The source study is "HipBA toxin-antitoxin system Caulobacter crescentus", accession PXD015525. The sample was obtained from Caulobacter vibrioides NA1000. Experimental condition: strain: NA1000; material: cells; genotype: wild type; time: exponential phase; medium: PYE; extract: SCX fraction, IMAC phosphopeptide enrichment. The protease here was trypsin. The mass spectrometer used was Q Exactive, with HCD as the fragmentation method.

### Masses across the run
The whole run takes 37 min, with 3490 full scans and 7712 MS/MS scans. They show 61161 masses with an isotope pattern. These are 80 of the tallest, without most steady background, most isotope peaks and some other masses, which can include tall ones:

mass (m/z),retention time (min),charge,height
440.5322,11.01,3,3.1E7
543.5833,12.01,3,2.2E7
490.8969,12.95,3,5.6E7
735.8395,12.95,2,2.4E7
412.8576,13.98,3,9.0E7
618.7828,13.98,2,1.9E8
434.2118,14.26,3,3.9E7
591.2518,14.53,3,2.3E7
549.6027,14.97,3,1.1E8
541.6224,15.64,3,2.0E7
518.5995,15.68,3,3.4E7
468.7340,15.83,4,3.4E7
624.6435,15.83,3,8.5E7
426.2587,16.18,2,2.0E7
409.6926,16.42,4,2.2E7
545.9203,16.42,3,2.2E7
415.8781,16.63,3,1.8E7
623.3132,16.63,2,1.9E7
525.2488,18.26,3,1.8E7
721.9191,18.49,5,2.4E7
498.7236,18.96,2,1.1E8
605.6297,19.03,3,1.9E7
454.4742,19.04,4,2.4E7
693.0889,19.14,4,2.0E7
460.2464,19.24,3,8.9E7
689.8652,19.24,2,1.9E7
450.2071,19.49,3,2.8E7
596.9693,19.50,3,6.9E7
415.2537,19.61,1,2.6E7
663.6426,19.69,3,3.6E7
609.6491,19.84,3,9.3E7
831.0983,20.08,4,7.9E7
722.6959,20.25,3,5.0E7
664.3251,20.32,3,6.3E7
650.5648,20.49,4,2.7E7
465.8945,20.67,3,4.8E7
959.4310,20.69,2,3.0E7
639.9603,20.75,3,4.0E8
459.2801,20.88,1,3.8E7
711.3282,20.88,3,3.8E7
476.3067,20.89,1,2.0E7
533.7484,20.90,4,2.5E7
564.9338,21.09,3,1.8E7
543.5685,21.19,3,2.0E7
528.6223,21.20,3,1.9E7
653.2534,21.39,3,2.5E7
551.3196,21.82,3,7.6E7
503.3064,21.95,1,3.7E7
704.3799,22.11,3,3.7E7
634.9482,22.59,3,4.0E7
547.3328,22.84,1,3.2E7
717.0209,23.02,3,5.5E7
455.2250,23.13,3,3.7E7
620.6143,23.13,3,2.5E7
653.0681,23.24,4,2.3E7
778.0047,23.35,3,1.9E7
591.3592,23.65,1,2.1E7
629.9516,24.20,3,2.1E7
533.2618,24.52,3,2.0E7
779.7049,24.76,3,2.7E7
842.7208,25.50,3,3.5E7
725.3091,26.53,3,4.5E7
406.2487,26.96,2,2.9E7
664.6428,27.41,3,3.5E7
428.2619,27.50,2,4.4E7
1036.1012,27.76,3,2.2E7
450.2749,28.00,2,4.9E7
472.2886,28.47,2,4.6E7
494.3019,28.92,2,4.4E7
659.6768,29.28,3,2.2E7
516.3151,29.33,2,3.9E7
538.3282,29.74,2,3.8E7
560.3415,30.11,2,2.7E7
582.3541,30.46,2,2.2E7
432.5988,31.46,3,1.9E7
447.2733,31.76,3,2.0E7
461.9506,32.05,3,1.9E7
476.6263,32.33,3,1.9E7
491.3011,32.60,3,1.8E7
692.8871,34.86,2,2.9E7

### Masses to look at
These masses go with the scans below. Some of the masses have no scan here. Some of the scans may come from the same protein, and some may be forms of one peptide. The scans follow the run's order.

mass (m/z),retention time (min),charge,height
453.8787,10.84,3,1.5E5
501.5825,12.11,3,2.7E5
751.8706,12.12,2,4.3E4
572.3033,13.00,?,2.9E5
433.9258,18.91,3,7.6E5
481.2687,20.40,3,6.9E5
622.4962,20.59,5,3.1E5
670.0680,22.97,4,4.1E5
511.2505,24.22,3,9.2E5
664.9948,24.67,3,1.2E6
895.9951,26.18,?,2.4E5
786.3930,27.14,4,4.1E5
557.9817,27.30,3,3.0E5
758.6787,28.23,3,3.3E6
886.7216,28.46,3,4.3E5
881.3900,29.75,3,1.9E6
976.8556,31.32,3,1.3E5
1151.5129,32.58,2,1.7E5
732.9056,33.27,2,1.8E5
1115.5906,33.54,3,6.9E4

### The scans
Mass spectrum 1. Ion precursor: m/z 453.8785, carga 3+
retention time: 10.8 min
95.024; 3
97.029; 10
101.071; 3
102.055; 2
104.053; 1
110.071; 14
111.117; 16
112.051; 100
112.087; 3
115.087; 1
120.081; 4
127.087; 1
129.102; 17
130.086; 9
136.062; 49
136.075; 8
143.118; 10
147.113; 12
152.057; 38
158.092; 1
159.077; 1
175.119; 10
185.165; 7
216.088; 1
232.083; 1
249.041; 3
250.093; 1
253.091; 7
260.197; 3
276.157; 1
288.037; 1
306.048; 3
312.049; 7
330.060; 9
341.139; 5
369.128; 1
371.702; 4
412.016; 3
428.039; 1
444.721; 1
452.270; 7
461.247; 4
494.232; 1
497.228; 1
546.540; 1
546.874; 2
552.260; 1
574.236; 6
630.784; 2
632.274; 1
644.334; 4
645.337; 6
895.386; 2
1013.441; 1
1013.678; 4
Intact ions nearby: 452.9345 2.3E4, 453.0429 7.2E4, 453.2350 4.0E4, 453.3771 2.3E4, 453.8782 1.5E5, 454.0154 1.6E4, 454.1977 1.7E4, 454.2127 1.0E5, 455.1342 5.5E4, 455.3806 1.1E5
Fragment assignments: 147.113 y1 +K, 276.157 y2 +E, 494.232 y4 +SM, 895.386 y8, 574.236 y10++ +DH, 630.784 y11++ +I, 129.102 y1-H2O, 130.086 y1-NH3, 185.165 a2, 101.071 imm(Q), 102.055 imm(E), 104.053 imm(M), 110.071 imm(H)
Hits:
#1 VIDHDQSASMEK - 90%

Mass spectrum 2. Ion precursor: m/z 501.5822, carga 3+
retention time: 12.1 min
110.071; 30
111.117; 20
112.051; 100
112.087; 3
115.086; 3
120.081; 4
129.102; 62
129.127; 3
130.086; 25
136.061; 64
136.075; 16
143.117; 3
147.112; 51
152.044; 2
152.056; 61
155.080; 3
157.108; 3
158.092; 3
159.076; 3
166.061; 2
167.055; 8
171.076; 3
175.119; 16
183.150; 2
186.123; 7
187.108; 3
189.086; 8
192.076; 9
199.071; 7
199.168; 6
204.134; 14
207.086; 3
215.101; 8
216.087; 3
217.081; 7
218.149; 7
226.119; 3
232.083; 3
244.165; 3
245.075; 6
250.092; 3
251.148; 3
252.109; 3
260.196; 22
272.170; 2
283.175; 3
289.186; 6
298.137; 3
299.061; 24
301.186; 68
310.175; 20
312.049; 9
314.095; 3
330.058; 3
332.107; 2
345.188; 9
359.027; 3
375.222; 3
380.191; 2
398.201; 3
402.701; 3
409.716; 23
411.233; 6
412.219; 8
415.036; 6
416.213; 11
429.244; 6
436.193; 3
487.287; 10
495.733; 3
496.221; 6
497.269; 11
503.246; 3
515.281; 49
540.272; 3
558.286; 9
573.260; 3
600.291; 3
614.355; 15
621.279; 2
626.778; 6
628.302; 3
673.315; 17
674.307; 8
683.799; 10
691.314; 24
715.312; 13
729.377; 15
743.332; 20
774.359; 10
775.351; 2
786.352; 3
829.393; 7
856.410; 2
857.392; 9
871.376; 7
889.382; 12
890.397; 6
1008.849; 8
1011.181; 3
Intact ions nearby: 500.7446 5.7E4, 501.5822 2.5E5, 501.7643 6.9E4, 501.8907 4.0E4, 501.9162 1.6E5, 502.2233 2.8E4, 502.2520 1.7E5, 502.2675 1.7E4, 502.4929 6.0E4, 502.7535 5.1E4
Fragment assignments: 147.112 y1 +K, 204.134 y2 +G, 301.186 y3 +P, 429.244 y4 +Q, 558.286 y5 +E, 673.315 y6 +D, 774.359 y7 +T, 889.382 y8 +D, 186.123 b2 +KG, 416.213 b4 +TE, 515.281 b5 +V, 614.355 b6 +V, 729.377 b7 +D, 129.102 y1-H2O, 130.086 y1-NH3, 187.108 y2-NH3, 283.175 y3-H2O, 411.233 y4-H2O, 412.219 y4-NH3, 540.272 y5-H2O, 871.376 y8-H2O, 436.193 y8-H2O++, 398.201 b4-H2O, 497.269 b5-H2O, 487.287 a5, 314.095 DTD-H2O internal, 332.107 DTD internal
Hits:
#1 KGTEVVDTDEQPGK - 99%

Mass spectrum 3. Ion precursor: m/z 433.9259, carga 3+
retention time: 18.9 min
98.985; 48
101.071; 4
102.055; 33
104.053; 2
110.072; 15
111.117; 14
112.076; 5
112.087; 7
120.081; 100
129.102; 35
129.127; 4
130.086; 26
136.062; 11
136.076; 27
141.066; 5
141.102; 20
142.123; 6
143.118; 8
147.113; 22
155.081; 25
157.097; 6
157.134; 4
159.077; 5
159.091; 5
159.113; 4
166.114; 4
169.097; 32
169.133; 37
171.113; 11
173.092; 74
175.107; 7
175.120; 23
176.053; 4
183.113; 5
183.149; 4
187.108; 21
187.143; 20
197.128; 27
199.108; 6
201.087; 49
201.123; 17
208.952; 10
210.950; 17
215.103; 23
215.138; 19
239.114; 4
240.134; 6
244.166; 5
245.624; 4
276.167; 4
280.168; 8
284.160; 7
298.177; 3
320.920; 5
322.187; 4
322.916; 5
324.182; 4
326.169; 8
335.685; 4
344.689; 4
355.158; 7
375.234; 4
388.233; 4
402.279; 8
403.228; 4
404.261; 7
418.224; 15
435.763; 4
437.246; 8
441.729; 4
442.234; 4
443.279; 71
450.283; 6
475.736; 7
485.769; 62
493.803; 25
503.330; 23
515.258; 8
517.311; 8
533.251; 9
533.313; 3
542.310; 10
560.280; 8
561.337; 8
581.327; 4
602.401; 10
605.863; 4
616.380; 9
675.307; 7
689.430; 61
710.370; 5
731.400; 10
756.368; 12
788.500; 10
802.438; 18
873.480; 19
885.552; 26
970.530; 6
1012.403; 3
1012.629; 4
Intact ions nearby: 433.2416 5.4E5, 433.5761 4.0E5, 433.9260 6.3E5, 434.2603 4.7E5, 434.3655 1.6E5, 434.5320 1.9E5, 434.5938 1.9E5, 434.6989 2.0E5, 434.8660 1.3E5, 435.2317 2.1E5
Fragment assignments: 147.113 y1 +K, 404.261 y3 +TR, 503.330 y4 +V, 602.401 y5 +V, 689.430 y6 +S, 788.500 y7 +V, 885.552 y8 +P, 443.279 y8++, 493.803 y9++ +T, 201.087 b2 +AE, 129.102 y1-H2O, 130.086 y1-NH3, 605.863 y11-H2O++, 173.092 a2, 280.168 TPV-H2O internal, 284.160 PVS internal, 298.177 TPV internal, 102.055 imm(E), 112.087 imm(R-NH3)
Hits:
#1 AEITPVSVVTRK - 99%

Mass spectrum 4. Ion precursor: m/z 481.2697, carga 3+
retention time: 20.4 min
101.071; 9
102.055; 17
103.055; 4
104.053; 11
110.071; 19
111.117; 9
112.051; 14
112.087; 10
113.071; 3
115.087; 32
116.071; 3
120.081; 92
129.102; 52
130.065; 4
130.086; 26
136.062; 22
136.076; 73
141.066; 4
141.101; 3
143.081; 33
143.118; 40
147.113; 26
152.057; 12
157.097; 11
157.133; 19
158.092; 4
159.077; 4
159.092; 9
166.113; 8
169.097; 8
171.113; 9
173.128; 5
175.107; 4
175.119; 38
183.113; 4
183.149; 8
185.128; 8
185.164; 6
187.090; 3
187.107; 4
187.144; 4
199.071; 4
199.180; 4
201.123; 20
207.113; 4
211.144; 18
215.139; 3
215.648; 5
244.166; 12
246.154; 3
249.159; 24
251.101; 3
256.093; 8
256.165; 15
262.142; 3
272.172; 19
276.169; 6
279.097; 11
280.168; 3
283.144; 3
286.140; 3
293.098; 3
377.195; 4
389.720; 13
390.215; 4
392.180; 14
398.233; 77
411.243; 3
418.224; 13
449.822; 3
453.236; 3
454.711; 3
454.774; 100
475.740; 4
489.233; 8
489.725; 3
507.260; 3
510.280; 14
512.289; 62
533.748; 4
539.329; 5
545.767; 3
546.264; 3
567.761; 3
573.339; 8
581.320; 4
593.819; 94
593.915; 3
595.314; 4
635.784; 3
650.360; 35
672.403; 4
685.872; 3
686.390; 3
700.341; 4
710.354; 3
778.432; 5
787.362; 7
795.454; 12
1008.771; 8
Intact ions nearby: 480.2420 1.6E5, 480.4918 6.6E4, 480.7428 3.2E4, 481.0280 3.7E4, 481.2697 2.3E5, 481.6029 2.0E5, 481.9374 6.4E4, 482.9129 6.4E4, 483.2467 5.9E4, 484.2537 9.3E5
Fragment assignments: 175.119 y1 +R, 272.172 y2 +P, 795.454 y7, 398.233 y7++, 454.774 y8++ +L, 512.289 y9++ +D, 593.819 y10++ +Y, 650.360 y11++ +L, 143.081 b2 +AA, 256.165 b3 +L, 158.092 y1-NH3, 411.243 y3-NH3, 778.432 y7-NH3, 389.720 y7-NH3++, 115.087 a2, 141.101 PA-CO internal, 157.133 AL-CO internal, 169.097 PA internal, 183.149 LP-CO internal, 185.128 AL internal, 211.144 LP internal, 251.101 YD-CO internal, 279.097 YD internal, 392.180 LYD internal, 489.233 YDLP internal, 101.071 imm(Q), 112.087 imm(R-NH3), 136.076 imm(Y)
Hits:
#1 AALYDLPAQARPR - 99%

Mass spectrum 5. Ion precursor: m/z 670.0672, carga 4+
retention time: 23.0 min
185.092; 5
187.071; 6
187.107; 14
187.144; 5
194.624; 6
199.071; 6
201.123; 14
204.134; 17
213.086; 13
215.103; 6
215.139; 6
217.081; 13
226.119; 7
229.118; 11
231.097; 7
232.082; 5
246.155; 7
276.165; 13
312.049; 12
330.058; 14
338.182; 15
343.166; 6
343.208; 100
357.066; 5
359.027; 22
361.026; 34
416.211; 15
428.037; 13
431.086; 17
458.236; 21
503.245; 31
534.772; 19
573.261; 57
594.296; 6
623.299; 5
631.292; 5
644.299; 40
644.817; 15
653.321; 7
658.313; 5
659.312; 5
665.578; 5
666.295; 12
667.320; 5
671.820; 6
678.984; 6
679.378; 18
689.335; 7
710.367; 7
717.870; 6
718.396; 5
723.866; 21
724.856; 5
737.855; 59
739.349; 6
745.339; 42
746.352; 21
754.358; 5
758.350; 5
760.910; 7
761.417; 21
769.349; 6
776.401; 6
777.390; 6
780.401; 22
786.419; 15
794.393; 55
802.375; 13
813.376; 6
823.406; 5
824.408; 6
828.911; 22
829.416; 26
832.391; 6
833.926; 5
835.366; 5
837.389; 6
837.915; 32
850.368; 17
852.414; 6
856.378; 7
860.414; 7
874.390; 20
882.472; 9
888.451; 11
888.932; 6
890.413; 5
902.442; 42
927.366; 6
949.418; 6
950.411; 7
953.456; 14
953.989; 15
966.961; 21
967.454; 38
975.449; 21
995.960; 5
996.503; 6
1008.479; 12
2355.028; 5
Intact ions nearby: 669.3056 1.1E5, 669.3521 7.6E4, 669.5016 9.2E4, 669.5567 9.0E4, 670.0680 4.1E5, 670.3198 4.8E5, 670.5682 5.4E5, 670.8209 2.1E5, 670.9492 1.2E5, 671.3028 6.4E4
Fragment assignments: 246.155 y2 +AR, 343.208 y3 +P, 458.236 y4 +D, 573.261 y5 +D, 644.299 y6 +A, 745.339 y7 +T, 874.390 y8 +E, 231.097 b2 +TE, 534.772 b9++, 644.817 b11++ +YG, 737.855 b12++ +W, 794.393 b13++ +L, 837.915 b14++ +S, 902.442 b15++ +E, 966.961 b16++ +E, 856.378 y8-H2O, 213.086 b2-H2O, 828.911 b14-H2O++, 1008.479 b17-H2O++, 187.071 AD internal, 199.071 SE-H2O internal, 201.123 LS internal, 217.081 SE internal, 829.416 b14-H2O++ isotope
Hits:
#1 TELRAERPDYGWLSEETADDPAR - 99%

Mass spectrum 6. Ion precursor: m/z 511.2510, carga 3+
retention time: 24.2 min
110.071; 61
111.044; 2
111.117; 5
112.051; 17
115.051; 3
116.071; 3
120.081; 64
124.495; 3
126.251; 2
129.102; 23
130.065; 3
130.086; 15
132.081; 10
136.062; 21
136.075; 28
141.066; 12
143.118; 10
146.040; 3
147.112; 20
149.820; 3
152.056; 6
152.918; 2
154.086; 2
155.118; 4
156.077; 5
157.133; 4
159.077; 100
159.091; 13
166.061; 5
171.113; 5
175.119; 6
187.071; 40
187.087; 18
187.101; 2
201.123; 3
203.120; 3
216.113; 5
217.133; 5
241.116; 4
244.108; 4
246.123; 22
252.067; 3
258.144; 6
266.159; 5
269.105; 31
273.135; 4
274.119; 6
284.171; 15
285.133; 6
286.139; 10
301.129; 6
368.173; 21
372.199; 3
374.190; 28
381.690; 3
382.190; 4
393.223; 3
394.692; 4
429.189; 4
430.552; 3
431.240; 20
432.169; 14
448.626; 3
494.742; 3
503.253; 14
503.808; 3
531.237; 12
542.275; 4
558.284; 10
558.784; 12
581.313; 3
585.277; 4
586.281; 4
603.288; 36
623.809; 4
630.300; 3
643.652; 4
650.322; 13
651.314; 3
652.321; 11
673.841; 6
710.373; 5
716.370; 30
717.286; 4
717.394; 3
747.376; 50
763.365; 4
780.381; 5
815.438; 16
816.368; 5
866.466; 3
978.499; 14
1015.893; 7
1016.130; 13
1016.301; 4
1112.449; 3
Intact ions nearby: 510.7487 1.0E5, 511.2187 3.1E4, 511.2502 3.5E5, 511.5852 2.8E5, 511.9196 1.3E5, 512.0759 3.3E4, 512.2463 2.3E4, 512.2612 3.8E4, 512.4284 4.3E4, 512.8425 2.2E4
Fragment assignments: 147.112 y1 +K, 284.171 y2 +H, 431.240 y3 +F, 603.288 y5 +GD, 716.370 y6 +L, 815.438 y7 +V, 978.499 y8 +Y, 558.284 y9++ +H, 623.809 y10++ +M, 187.071 b2 +DA, 286.139 b3 +V, 816.368 b7, 129.102 y1-H2O, 130.086 y1-NH3, 266.159 y2-H2O, 585.277 y5-H2O, 159.077 a2, 258.144 a3, 143.118 AV-CO internal, 171.113 AV internal, 269.105 MH internal, 273.135 HY-CO internal, 285.133 FH internal, 301.129 HY internal, 368.173 VMH internal, 432.169 MHY internal, 531.237 VMHY internal, 110.071 imm(H), 120.081 imm(F), 136.075 imm(Y), 558.784 y9++ isotope
Hits:
#1 DAVMHYVLGDFHK - 99%

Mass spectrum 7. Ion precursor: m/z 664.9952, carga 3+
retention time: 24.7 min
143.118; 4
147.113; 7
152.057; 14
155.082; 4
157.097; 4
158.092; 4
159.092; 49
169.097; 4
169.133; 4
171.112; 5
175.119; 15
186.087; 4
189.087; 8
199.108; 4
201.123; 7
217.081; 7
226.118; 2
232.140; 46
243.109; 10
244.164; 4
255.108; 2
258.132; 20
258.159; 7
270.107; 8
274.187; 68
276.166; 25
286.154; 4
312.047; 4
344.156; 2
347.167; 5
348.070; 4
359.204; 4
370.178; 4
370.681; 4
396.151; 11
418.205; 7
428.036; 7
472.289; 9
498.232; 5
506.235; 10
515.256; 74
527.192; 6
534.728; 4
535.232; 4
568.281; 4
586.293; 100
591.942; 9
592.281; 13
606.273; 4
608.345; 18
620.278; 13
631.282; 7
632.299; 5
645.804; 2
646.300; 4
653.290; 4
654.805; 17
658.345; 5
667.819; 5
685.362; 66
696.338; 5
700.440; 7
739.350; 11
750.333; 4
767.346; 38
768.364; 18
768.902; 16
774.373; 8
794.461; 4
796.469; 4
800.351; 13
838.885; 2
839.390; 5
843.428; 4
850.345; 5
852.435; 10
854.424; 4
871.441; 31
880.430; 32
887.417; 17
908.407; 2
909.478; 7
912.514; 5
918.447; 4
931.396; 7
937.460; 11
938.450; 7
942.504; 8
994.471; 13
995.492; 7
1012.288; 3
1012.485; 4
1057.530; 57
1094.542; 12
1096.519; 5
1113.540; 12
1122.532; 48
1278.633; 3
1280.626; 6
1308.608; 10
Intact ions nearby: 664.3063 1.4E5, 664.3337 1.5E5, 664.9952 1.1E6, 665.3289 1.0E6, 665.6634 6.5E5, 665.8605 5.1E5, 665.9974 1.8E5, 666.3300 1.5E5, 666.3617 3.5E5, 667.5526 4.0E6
Fragment assignments: 175.119 y1 +R, 232.140 y2 +G, 347.167 y3 +D, 418.205 y4 +A, 515.256 y5 +P, 258.132 y5++, 586.293 y6 +A, 685.362 y7 +V, 871.441 y8 +W, 1113.540 y11 +GGQ, 506.235 b4, 620.278 b5 +N, 767.346 b6 +F, 880.430 b7 +I, 937.460 b8 +G, 994.471 b9 +G, 1122.532 b10 +Q, 1308.608 b11 +W, 654.805 b11++, 158.092 y1-NH3, 498.232 y5-NH3, 568.281 y6-H2O, 1096.519 y11-NH3, 645.804 b11-H2O++, 646.300 b11-NH3++, 592.281 a5, 739.350 a6, 852.435 a7, 1094.542 a10, 143.118 IG-CO internal, 169.097 AP internal, 171.112 IG internal, 186.087 GQ internal, 243.109 GGQ internal, 258.159 WV-CO internal, 286.154 WV internal, 159.092 imm(W)
Hits:
#1 ARYDNFIGGQWVAPADGR - 99%

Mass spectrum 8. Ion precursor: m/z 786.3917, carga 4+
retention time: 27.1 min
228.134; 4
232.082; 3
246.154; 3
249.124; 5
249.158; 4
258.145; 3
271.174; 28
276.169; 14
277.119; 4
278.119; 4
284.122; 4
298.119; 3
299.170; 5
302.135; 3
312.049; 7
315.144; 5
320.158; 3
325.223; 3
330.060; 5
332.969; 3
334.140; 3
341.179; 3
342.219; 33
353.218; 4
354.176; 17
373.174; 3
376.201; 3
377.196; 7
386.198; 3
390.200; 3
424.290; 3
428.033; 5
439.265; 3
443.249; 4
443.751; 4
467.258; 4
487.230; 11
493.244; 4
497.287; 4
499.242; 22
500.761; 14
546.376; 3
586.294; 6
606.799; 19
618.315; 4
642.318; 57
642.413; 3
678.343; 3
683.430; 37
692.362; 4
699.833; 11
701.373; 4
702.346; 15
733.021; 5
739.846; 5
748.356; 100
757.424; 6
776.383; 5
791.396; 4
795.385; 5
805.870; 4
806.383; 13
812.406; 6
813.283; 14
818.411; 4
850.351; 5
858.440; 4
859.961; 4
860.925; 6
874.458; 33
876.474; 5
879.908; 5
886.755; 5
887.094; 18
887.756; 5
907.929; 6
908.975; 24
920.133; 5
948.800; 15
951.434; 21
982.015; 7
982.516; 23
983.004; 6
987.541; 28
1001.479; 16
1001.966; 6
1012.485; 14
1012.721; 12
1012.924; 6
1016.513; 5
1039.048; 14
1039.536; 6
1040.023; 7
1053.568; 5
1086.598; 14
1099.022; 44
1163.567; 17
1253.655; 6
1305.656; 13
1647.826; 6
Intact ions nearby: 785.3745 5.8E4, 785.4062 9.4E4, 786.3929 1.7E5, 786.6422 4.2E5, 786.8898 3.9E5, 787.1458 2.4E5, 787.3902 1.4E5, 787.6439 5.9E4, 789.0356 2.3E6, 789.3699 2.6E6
Fragment assignments: 246.154 y2 +AR, 683.430 y6, 342.219 y6++, 443.249 y8++ +SD, 500.761 y9++ +D, 606.799 y11++ +PD, 642.318 y12++ +A, 699.833 y13++ +D, 748.356 y14++ +P, 499.242 y14+++, 805.870 y15++ +D, 907.929 y17++ +GF, 951.434 y18++ +S, 1099.022 y21++ +PVV, 733.021 y21+++, 886.755 y25+++, 948.800 y27+++ +SV, 299.170 b4, 386.198 b5 +S, 818.411 b9, 1647.826 b17, 982.516 y9-H2O, 739.846 y14-NH3++, 467.258 b6-H2O, 271.174 a4, 228.134 GGL internal, 258.145 GLS internal, 276.169 FK internal, 284.122 PDA internal, 302.135 SVD internal, 325.223 KPV internal, 334.140 DAF internal, 373.174 SVDA internal, 424.290 KPVV internal, 443.751 y8++ isotope
Hits:
#1 AGGLSVDAFKPVVSGFDPDAPDDSDPARLAR - 99%

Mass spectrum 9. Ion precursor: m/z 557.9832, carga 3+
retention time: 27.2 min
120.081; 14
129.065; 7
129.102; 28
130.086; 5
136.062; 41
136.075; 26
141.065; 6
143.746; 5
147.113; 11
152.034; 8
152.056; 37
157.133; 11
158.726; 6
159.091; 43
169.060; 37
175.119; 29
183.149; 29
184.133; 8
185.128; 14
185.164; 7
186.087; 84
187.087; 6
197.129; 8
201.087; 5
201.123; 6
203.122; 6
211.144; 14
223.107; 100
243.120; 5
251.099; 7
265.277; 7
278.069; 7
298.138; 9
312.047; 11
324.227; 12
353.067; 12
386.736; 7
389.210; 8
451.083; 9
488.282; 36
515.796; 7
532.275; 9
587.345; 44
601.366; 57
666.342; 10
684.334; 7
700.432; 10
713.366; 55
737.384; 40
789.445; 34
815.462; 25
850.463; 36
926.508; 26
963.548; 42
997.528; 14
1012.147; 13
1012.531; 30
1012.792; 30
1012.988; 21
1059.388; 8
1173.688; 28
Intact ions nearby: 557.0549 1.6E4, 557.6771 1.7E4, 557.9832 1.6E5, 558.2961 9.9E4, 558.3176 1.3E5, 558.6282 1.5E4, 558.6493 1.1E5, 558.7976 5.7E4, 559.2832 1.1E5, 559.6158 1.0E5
Fragment assignments: 147.113 y1 +K, 666.342 y5, 737.384 y6 +A, 850.463 y7 +L, 963.548 y8 +L, 1173.688 y10 +PI, 587.345 y10++, 186.087 b2 +GQ, 129.102 y1-H2O, 130.086 y1-NH3, 169.060 b2-NH3, 298.138 AEP internal, 324.227 PIL internal, 120.081 imm(F)
Hits:
#1 GQLAEPILLADEFKK - 99%

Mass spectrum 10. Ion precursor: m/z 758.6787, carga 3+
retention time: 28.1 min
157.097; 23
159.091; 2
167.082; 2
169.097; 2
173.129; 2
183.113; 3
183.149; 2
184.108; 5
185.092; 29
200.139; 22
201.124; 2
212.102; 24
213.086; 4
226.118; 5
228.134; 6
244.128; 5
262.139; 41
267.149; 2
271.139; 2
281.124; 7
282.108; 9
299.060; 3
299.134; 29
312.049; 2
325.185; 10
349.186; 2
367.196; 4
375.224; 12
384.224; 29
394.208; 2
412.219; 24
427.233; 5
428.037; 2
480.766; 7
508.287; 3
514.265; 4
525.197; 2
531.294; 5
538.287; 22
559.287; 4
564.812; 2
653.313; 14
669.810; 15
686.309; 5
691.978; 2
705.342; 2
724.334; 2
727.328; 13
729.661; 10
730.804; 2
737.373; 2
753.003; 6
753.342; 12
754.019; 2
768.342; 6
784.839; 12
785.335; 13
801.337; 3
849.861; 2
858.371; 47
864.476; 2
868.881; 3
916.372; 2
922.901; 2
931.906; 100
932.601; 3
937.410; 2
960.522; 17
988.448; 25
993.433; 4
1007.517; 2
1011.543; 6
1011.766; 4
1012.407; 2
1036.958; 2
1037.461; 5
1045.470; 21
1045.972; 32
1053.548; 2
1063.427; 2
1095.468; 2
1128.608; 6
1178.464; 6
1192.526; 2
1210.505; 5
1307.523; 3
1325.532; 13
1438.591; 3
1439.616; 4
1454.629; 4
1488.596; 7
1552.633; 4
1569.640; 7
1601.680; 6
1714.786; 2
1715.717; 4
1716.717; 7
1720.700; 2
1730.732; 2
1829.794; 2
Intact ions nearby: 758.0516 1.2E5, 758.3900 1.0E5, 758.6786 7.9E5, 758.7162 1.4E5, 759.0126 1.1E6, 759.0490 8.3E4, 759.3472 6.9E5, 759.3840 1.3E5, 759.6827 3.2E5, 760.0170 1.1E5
Fragment assignments: 262.139 y2 +DK, 375.224 y3 +L, 538.287 y4 +Y, 653.313 y5 +D, 768.342 y6 +D, 1012.407 y8 +ED, 669.810 y11++ +VAR, 727.328 y12++ +D, 784.839 y13++ +D, 858.371 y14++ +F, 931.906 y15++ +F, 988.448 y16++ +I, 1045.470 y17++ +N, 185.092 b2 +SP, 299.134 b3 +N, 412.219 b4 +I, 559.287 b5 +F, 868.881 b15++, 244.128 y2-H2O, 849.861 y14-NH3++, 922.901 y15-H2O++, 1036.958 y17-NH3++, 167.082 b2-H2O, 281.124 b3-H2O, 282.108 b3-NH3, 394.208 b4-H2O, 157.097 a2, 271.139 a3, 384.224 a4, 531.294 a5, 753.003 parent-NH3+++, 184.108 PN-CO internal, 200.139 NI-CO internal, 212.102 PN internal, 228.134 NI internal, 325.185 PNI internal, 525.197 FFDD internal, 753.342 parent-NH3+++ isotope, 785.335 y13++ isotope, 1037.461 y17-NH3++ isotope, 1045.972 y17++ isotope
Hits:
#1 SPNIFFDDVAREDDDYLDK - 99%

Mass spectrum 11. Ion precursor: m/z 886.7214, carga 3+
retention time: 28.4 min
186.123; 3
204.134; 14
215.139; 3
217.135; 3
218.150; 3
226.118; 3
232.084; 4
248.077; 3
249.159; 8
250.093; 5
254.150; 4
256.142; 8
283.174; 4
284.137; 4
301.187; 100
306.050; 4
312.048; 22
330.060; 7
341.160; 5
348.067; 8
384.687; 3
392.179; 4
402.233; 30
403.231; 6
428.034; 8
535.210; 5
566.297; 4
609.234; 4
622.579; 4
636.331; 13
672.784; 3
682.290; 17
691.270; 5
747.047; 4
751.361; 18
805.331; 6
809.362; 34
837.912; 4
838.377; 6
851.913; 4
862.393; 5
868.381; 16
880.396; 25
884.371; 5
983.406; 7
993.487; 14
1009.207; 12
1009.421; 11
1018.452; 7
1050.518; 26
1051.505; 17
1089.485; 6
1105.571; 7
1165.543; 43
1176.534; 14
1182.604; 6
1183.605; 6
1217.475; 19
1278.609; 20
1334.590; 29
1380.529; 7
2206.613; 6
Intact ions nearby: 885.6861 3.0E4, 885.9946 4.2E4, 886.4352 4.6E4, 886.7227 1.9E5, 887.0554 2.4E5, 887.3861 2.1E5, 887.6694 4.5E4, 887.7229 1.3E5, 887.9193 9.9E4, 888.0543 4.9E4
Fragment assignments: 204.134 y2 +GK, 301.187 y3 +P, 402.233 y4 +T, 636.331 y6 +AY, 751.361 y7 +D, 880.396 y8 +E, 993.487 y9 +L, 1050.518 y10 +G, 1165.543 y11 +D, 1278.609 y12 +L, 838.377 y15++ +SM[Oxidation]Y, 682.290 b6, 868.381 b7 +W, 983.406 b8 +D, 1217.475 b10 +SM[Oxidation], 609.234 b10++, 1380.529 b11 +Y, 186.123 y2-H2O, 283.174 y3-H2O, 862.393 y8-H2O, 392.179 YLD internal
Hits:
#1 IGHDQMWDSM[Oxidation]YLDGLEDAYTPGK - 99%

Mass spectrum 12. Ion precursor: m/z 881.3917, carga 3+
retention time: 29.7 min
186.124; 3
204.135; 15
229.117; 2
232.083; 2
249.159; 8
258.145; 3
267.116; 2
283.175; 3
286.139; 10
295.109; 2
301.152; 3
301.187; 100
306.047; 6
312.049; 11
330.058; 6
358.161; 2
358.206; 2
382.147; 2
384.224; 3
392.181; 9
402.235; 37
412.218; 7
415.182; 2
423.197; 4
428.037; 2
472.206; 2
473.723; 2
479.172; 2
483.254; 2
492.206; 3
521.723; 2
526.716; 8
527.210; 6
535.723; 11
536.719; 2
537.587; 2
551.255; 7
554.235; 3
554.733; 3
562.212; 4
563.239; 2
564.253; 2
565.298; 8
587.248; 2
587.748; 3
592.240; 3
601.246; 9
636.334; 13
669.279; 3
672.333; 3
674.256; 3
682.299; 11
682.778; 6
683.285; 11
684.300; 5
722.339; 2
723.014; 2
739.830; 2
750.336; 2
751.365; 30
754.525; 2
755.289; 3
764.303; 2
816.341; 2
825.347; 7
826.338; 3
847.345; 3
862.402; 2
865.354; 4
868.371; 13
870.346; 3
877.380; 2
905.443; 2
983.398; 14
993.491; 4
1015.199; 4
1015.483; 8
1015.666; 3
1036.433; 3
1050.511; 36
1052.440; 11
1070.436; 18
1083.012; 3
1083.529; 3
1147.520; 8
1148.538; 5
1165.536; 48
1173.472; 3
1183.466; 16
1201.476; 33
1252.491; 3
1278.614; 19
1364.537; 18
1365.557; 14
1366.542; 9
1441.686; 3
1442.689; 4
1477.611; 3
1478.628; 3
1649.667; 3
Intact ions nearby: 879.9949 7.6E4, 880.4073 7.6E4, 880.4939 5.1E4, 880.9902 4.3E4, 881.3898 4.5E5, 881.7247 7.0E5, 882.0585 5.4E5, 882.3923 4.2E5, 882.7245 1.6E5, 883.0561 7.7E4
Relative to scan 11, this peptide measures about 15.99 Da lighter. Recurring here: that scan's y3, y4, y6, y7, y9, y10, y11 and y12. Shifted by that mass, divided by the ion's charge: scan 11's b10 to 1201.476, b10++ to 601.246, b11 to 1364.537.
Fragment assignments: 204.135 y2 +GK, 301.187 y3 +P, 402.235 y4 +T, 565.298 y5 +Y, 636.334 y6 +A, 751.365 y7 +D, 993.491 y9 +LE, 1050.511 y10 +G, 1165.536 y11 +D, 1278.614 y12 +L, 1441.686 y13 +Y, 423.197 b4, 551.255 b5 +Q, 682.299 b6 +M, 868.371 b7 +W, 983.398 b8 +D, 492.206 b8++, 1070.436 b9 +S, 535.723 b9++, 1201.476 b10 +M, 601.246 b10++, 1364.537 b11 +Y, 682.778 b11++, 1477.611 b12 +L, 1649.667 b14 +DG, 825.347 b14++, 186.124 y2-H2O, 283.175 y3-H2O, 384.224 y4-H2O, 862.402 y8-H2O, 1147.520 y11-H2O, 1052.440 b9-H2O, 526.716 b9-H2O++, 527.210 b9-NH3++, 1183.466 b10-H2O, 592.240 b10-H2O++, 674.256 b11-NH3++, 816.341 b14-H2O++, 229.117 LD internal, 267.116 MY-CO internal, 286.139 LDG internal, 295.109 MY internal, 358.161 LED internal, 392.181 YLD internal, 415.182 DGLE internal, 1442.689 y13 isotope
Hits:
#1 IGHDQMWDSMYLDGLEDAYTPGK - 99%

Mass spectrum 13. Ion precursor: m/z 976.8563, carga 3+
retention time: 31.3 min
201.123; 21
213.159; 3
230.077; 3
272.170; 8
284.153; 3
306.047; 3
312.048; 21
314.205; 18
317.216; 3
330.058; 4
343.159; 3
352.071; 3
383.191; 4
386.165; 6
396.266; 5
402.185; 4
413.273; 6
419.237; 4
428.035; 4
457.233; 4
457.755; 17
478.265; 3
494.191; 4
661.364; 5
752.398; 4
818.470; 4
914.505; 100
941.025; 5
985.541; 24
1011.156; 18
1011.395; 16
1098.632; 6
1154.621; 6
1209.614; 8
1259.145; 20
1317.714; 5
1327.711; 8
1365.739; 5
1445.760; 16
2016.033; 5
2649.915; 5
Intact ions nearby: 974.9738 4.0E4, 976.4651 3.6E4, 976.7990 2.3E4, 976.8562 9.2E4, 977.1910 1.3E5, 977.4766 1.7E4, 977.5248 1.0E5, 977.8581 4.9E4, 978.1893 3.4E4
Fragment assignments: 272.170 y2 +PR, 419.237 y3 +F, 661.364 y5 +EI, 914.505 y8 +PGV, 457.755 y8++, 985.541 y9 +A, 1098.632 y10 +L, 201.123 b2 +TV, 314.205 b3 +I, 413.273 b4 +V, 1154.621 b10, 1317.714 b11 +Y, 1445.760 b12 +Q, 213.159 VI internal, 230.077 ND internal, 343.159 NDL internal, 383.191 PGVE internal, 386.165 GVND internal
Hits:
#1 TVIVVDELERYQGVNDLAPGVEIFPR - 99%

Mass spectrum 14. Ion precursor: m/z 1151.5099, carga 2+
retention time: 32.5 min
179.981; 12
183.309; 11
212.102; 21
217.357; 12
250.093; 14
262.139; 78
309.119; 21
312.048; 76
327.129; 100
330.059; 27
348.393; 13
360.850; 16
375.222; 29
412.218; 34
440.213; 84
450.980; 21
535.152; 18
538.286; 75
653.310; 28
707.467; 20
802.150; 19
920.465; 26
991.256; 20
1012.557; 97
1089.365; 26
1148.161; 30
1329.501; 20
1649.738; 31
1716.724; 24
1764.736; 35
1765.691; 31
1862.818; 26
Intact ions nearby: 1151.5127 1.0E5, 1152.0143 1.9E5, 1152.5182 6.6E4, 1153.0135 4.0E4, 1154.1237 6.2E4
Fragment assignments: 262.139 y2 +DK, 375.222 y3 +L, 538.286 y4 +Y, 653.310 y5 +D, 1862.818 y15, 327.129 b3 +[Formyl]-SPN, 440.213 b4 +I, 1764.736 b15, 309.119 b3-H2O, 412.218 a4, 212.102 PN internal
Hits:
#1 [Formyl]-SPNIFFDDVAREDDDYLDK - 40%

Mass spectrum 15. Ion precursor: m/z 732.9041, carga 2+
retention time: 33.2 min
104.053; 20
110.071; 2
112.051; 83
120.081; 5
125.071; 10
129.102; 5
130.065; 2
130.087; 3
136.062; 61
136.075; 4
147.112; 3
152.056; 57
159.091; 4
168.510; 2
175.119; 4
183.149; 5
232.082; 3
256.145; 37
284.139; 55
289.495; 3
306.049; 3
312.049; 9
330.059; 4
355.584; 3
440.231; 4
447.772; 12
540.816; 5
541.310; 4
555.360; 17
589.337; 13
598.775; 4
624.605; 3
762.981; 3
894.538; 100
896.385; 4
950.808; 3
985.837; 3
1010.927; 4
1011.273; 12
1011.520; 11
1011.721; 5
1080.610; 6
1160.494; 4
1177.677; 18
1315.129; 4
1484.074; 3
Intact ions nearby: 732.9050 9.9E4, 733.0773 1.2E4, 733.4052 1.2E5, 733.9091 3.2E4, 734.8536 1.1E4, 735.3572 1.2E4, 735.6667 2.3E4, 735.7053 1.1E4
Fragment assignments: 175.119 y1 +R, 555.360 y5, 894.538 y8 +PLE, 447.772 y8++, 1080.610 y9 +W, 540.816 y9++, 1177.677 y10 +P, 589.337 y10++, 129.102 a2, 104.053 imm(M), 159.091 imm(W)
Hits:
#1 VGMPWPLEPLGLR - 90%

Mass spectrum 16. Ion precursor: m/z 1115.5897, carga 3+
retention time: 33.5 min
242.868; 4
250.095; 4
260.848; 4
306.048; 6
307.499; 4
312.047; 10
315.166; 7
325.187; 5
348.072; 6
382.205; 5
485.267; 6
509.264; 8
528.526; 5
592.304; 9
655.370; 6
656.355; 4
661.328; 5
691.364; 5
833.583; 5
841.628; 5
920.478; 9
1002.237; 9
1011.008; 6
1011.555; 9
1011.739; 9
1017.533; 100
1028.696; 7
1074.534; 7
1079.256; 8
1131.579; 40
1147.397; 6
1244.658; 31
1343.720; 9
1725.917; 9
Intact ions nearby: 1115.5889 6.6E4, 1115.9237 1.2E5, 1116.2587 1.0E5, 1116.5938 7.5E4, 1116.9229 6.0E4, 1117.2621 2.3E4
Fragment assignments: 592.304 y5, 691.364 y6 +V, 920.478 y9 +GAT, 1017.533 y10 +P, 509.264 y10++, 1131.579 y11 +N, 1244.658 y12 +L, 1343.720 y13 +V, 315.166 b3 +VTN, 485.267 b5 +VA, 655.370 b7 +GI, 325.187 PVQ internal, 382.205 GPVQ internal
Hits:
#1 VTNVAGIDVYDVNFLGPVQVLNPGATVSQTTR - 90%

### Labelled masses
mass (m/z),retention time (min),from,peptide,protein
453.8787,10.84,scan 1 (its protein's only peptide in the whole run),VIDHDQSASMEK,cysD (rests on one peptide)
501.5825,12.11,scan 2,KGTEVVDTDEQPGK,Acetyl-CoA acetyltransferase (A0A0H3C4Z7)
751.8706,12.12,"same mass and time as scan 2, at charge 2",KGTEVVDTDEQPGK,Acetyl-CoA acetyltransferase (A0A0H3C4Z7)
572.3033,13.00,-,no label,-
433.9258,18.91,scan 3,AEITPVSVVTRK,Acetyl-CoA acetyltransferase (A0A0H3C4Z7)
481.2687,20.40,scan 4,AALYDLPAQARPR,vor
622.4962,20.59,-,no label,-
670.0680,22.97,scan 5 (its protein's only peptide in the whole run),TELRAERPDYGWLSEETADDPAR,3'-phosphoadenosine-5'-phosphosulfate (PAPS) 3'-phosphatase family protein (A0A0H3C399) (rests on one peptide)
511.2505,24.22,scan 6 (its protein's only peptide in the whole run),DAVMHYVLGDFHK,pth (rests on one peptide)
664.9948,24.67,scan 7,ARYDNFIGGQWVAPADGR,Aldehyde dehydrogenase (A0A0H3CCV8)
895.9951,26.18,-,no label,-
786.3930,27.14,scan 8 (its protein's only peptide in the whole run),AGGLSVDAFKPVVSGFDPDAPDDSDPARLAR,bioD (rests on one peptide)
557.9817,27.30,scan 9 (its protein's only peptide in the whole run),GQLAEPILLADEFKK,Replicative DNA helicase (A0A0H3C7A8) (rests on one peptide)
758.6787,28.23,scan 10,SPNIFFDDVAREDDDYLDK,Aldehyde dehydrogenase (A0A0H3CCV8)
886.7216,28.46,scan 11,IGHDQMWDSM[Oxidation]YLDGLEDAYTPGK,Acetyl-CoA acetyltransferase (A0A0H3C4Z7)
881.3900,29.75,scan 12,IGHDQMWDSMYLDGLEDAYTPGK,Acetyl-CoA acetyltransferase (A0A0H3C4Z7)
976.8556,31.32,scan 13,TVIVVDELERYQGVNDLAPGVEIFPR,vor
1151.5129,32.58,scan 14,[Formyl]-SPNIFFDDVAREDDDYLDK (only a guess),"Aldehyde dehydrogenase (A0A0H3CCV8), if the peptide is right"
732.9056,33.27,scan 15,VGMPWPLEPLGLR,vor
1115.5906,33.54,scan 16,VTNVAGIDVYDVNFLGPVQVLNPGATVSQTTR,yidC

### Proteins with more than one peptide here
- Scans 2, 3, 11 and 12: 3 peptides of Acetyl-CoA acetyltransferase (CCNA_00938, A0A0H3C4Z7). These scans cover residues 137-159 and 201-225 of its 395 residues.
- Scans 4, 13 and 15: 3 peptides of 2-oxoacid ferredoxin oxidoreductase Vor (vor, A0A0H3CCR2). These scans cover residues 318-330, 355-367 and 561-586 of its 1146 residues.
- Scans 7 and 10: 2 peptides of Aldehyde dehydrogenase (CCNA_03695, A0A0H3CCV8). These scans cover residues 17-34 and 267-285 of its 506 residues. Scan 14 may belong here too.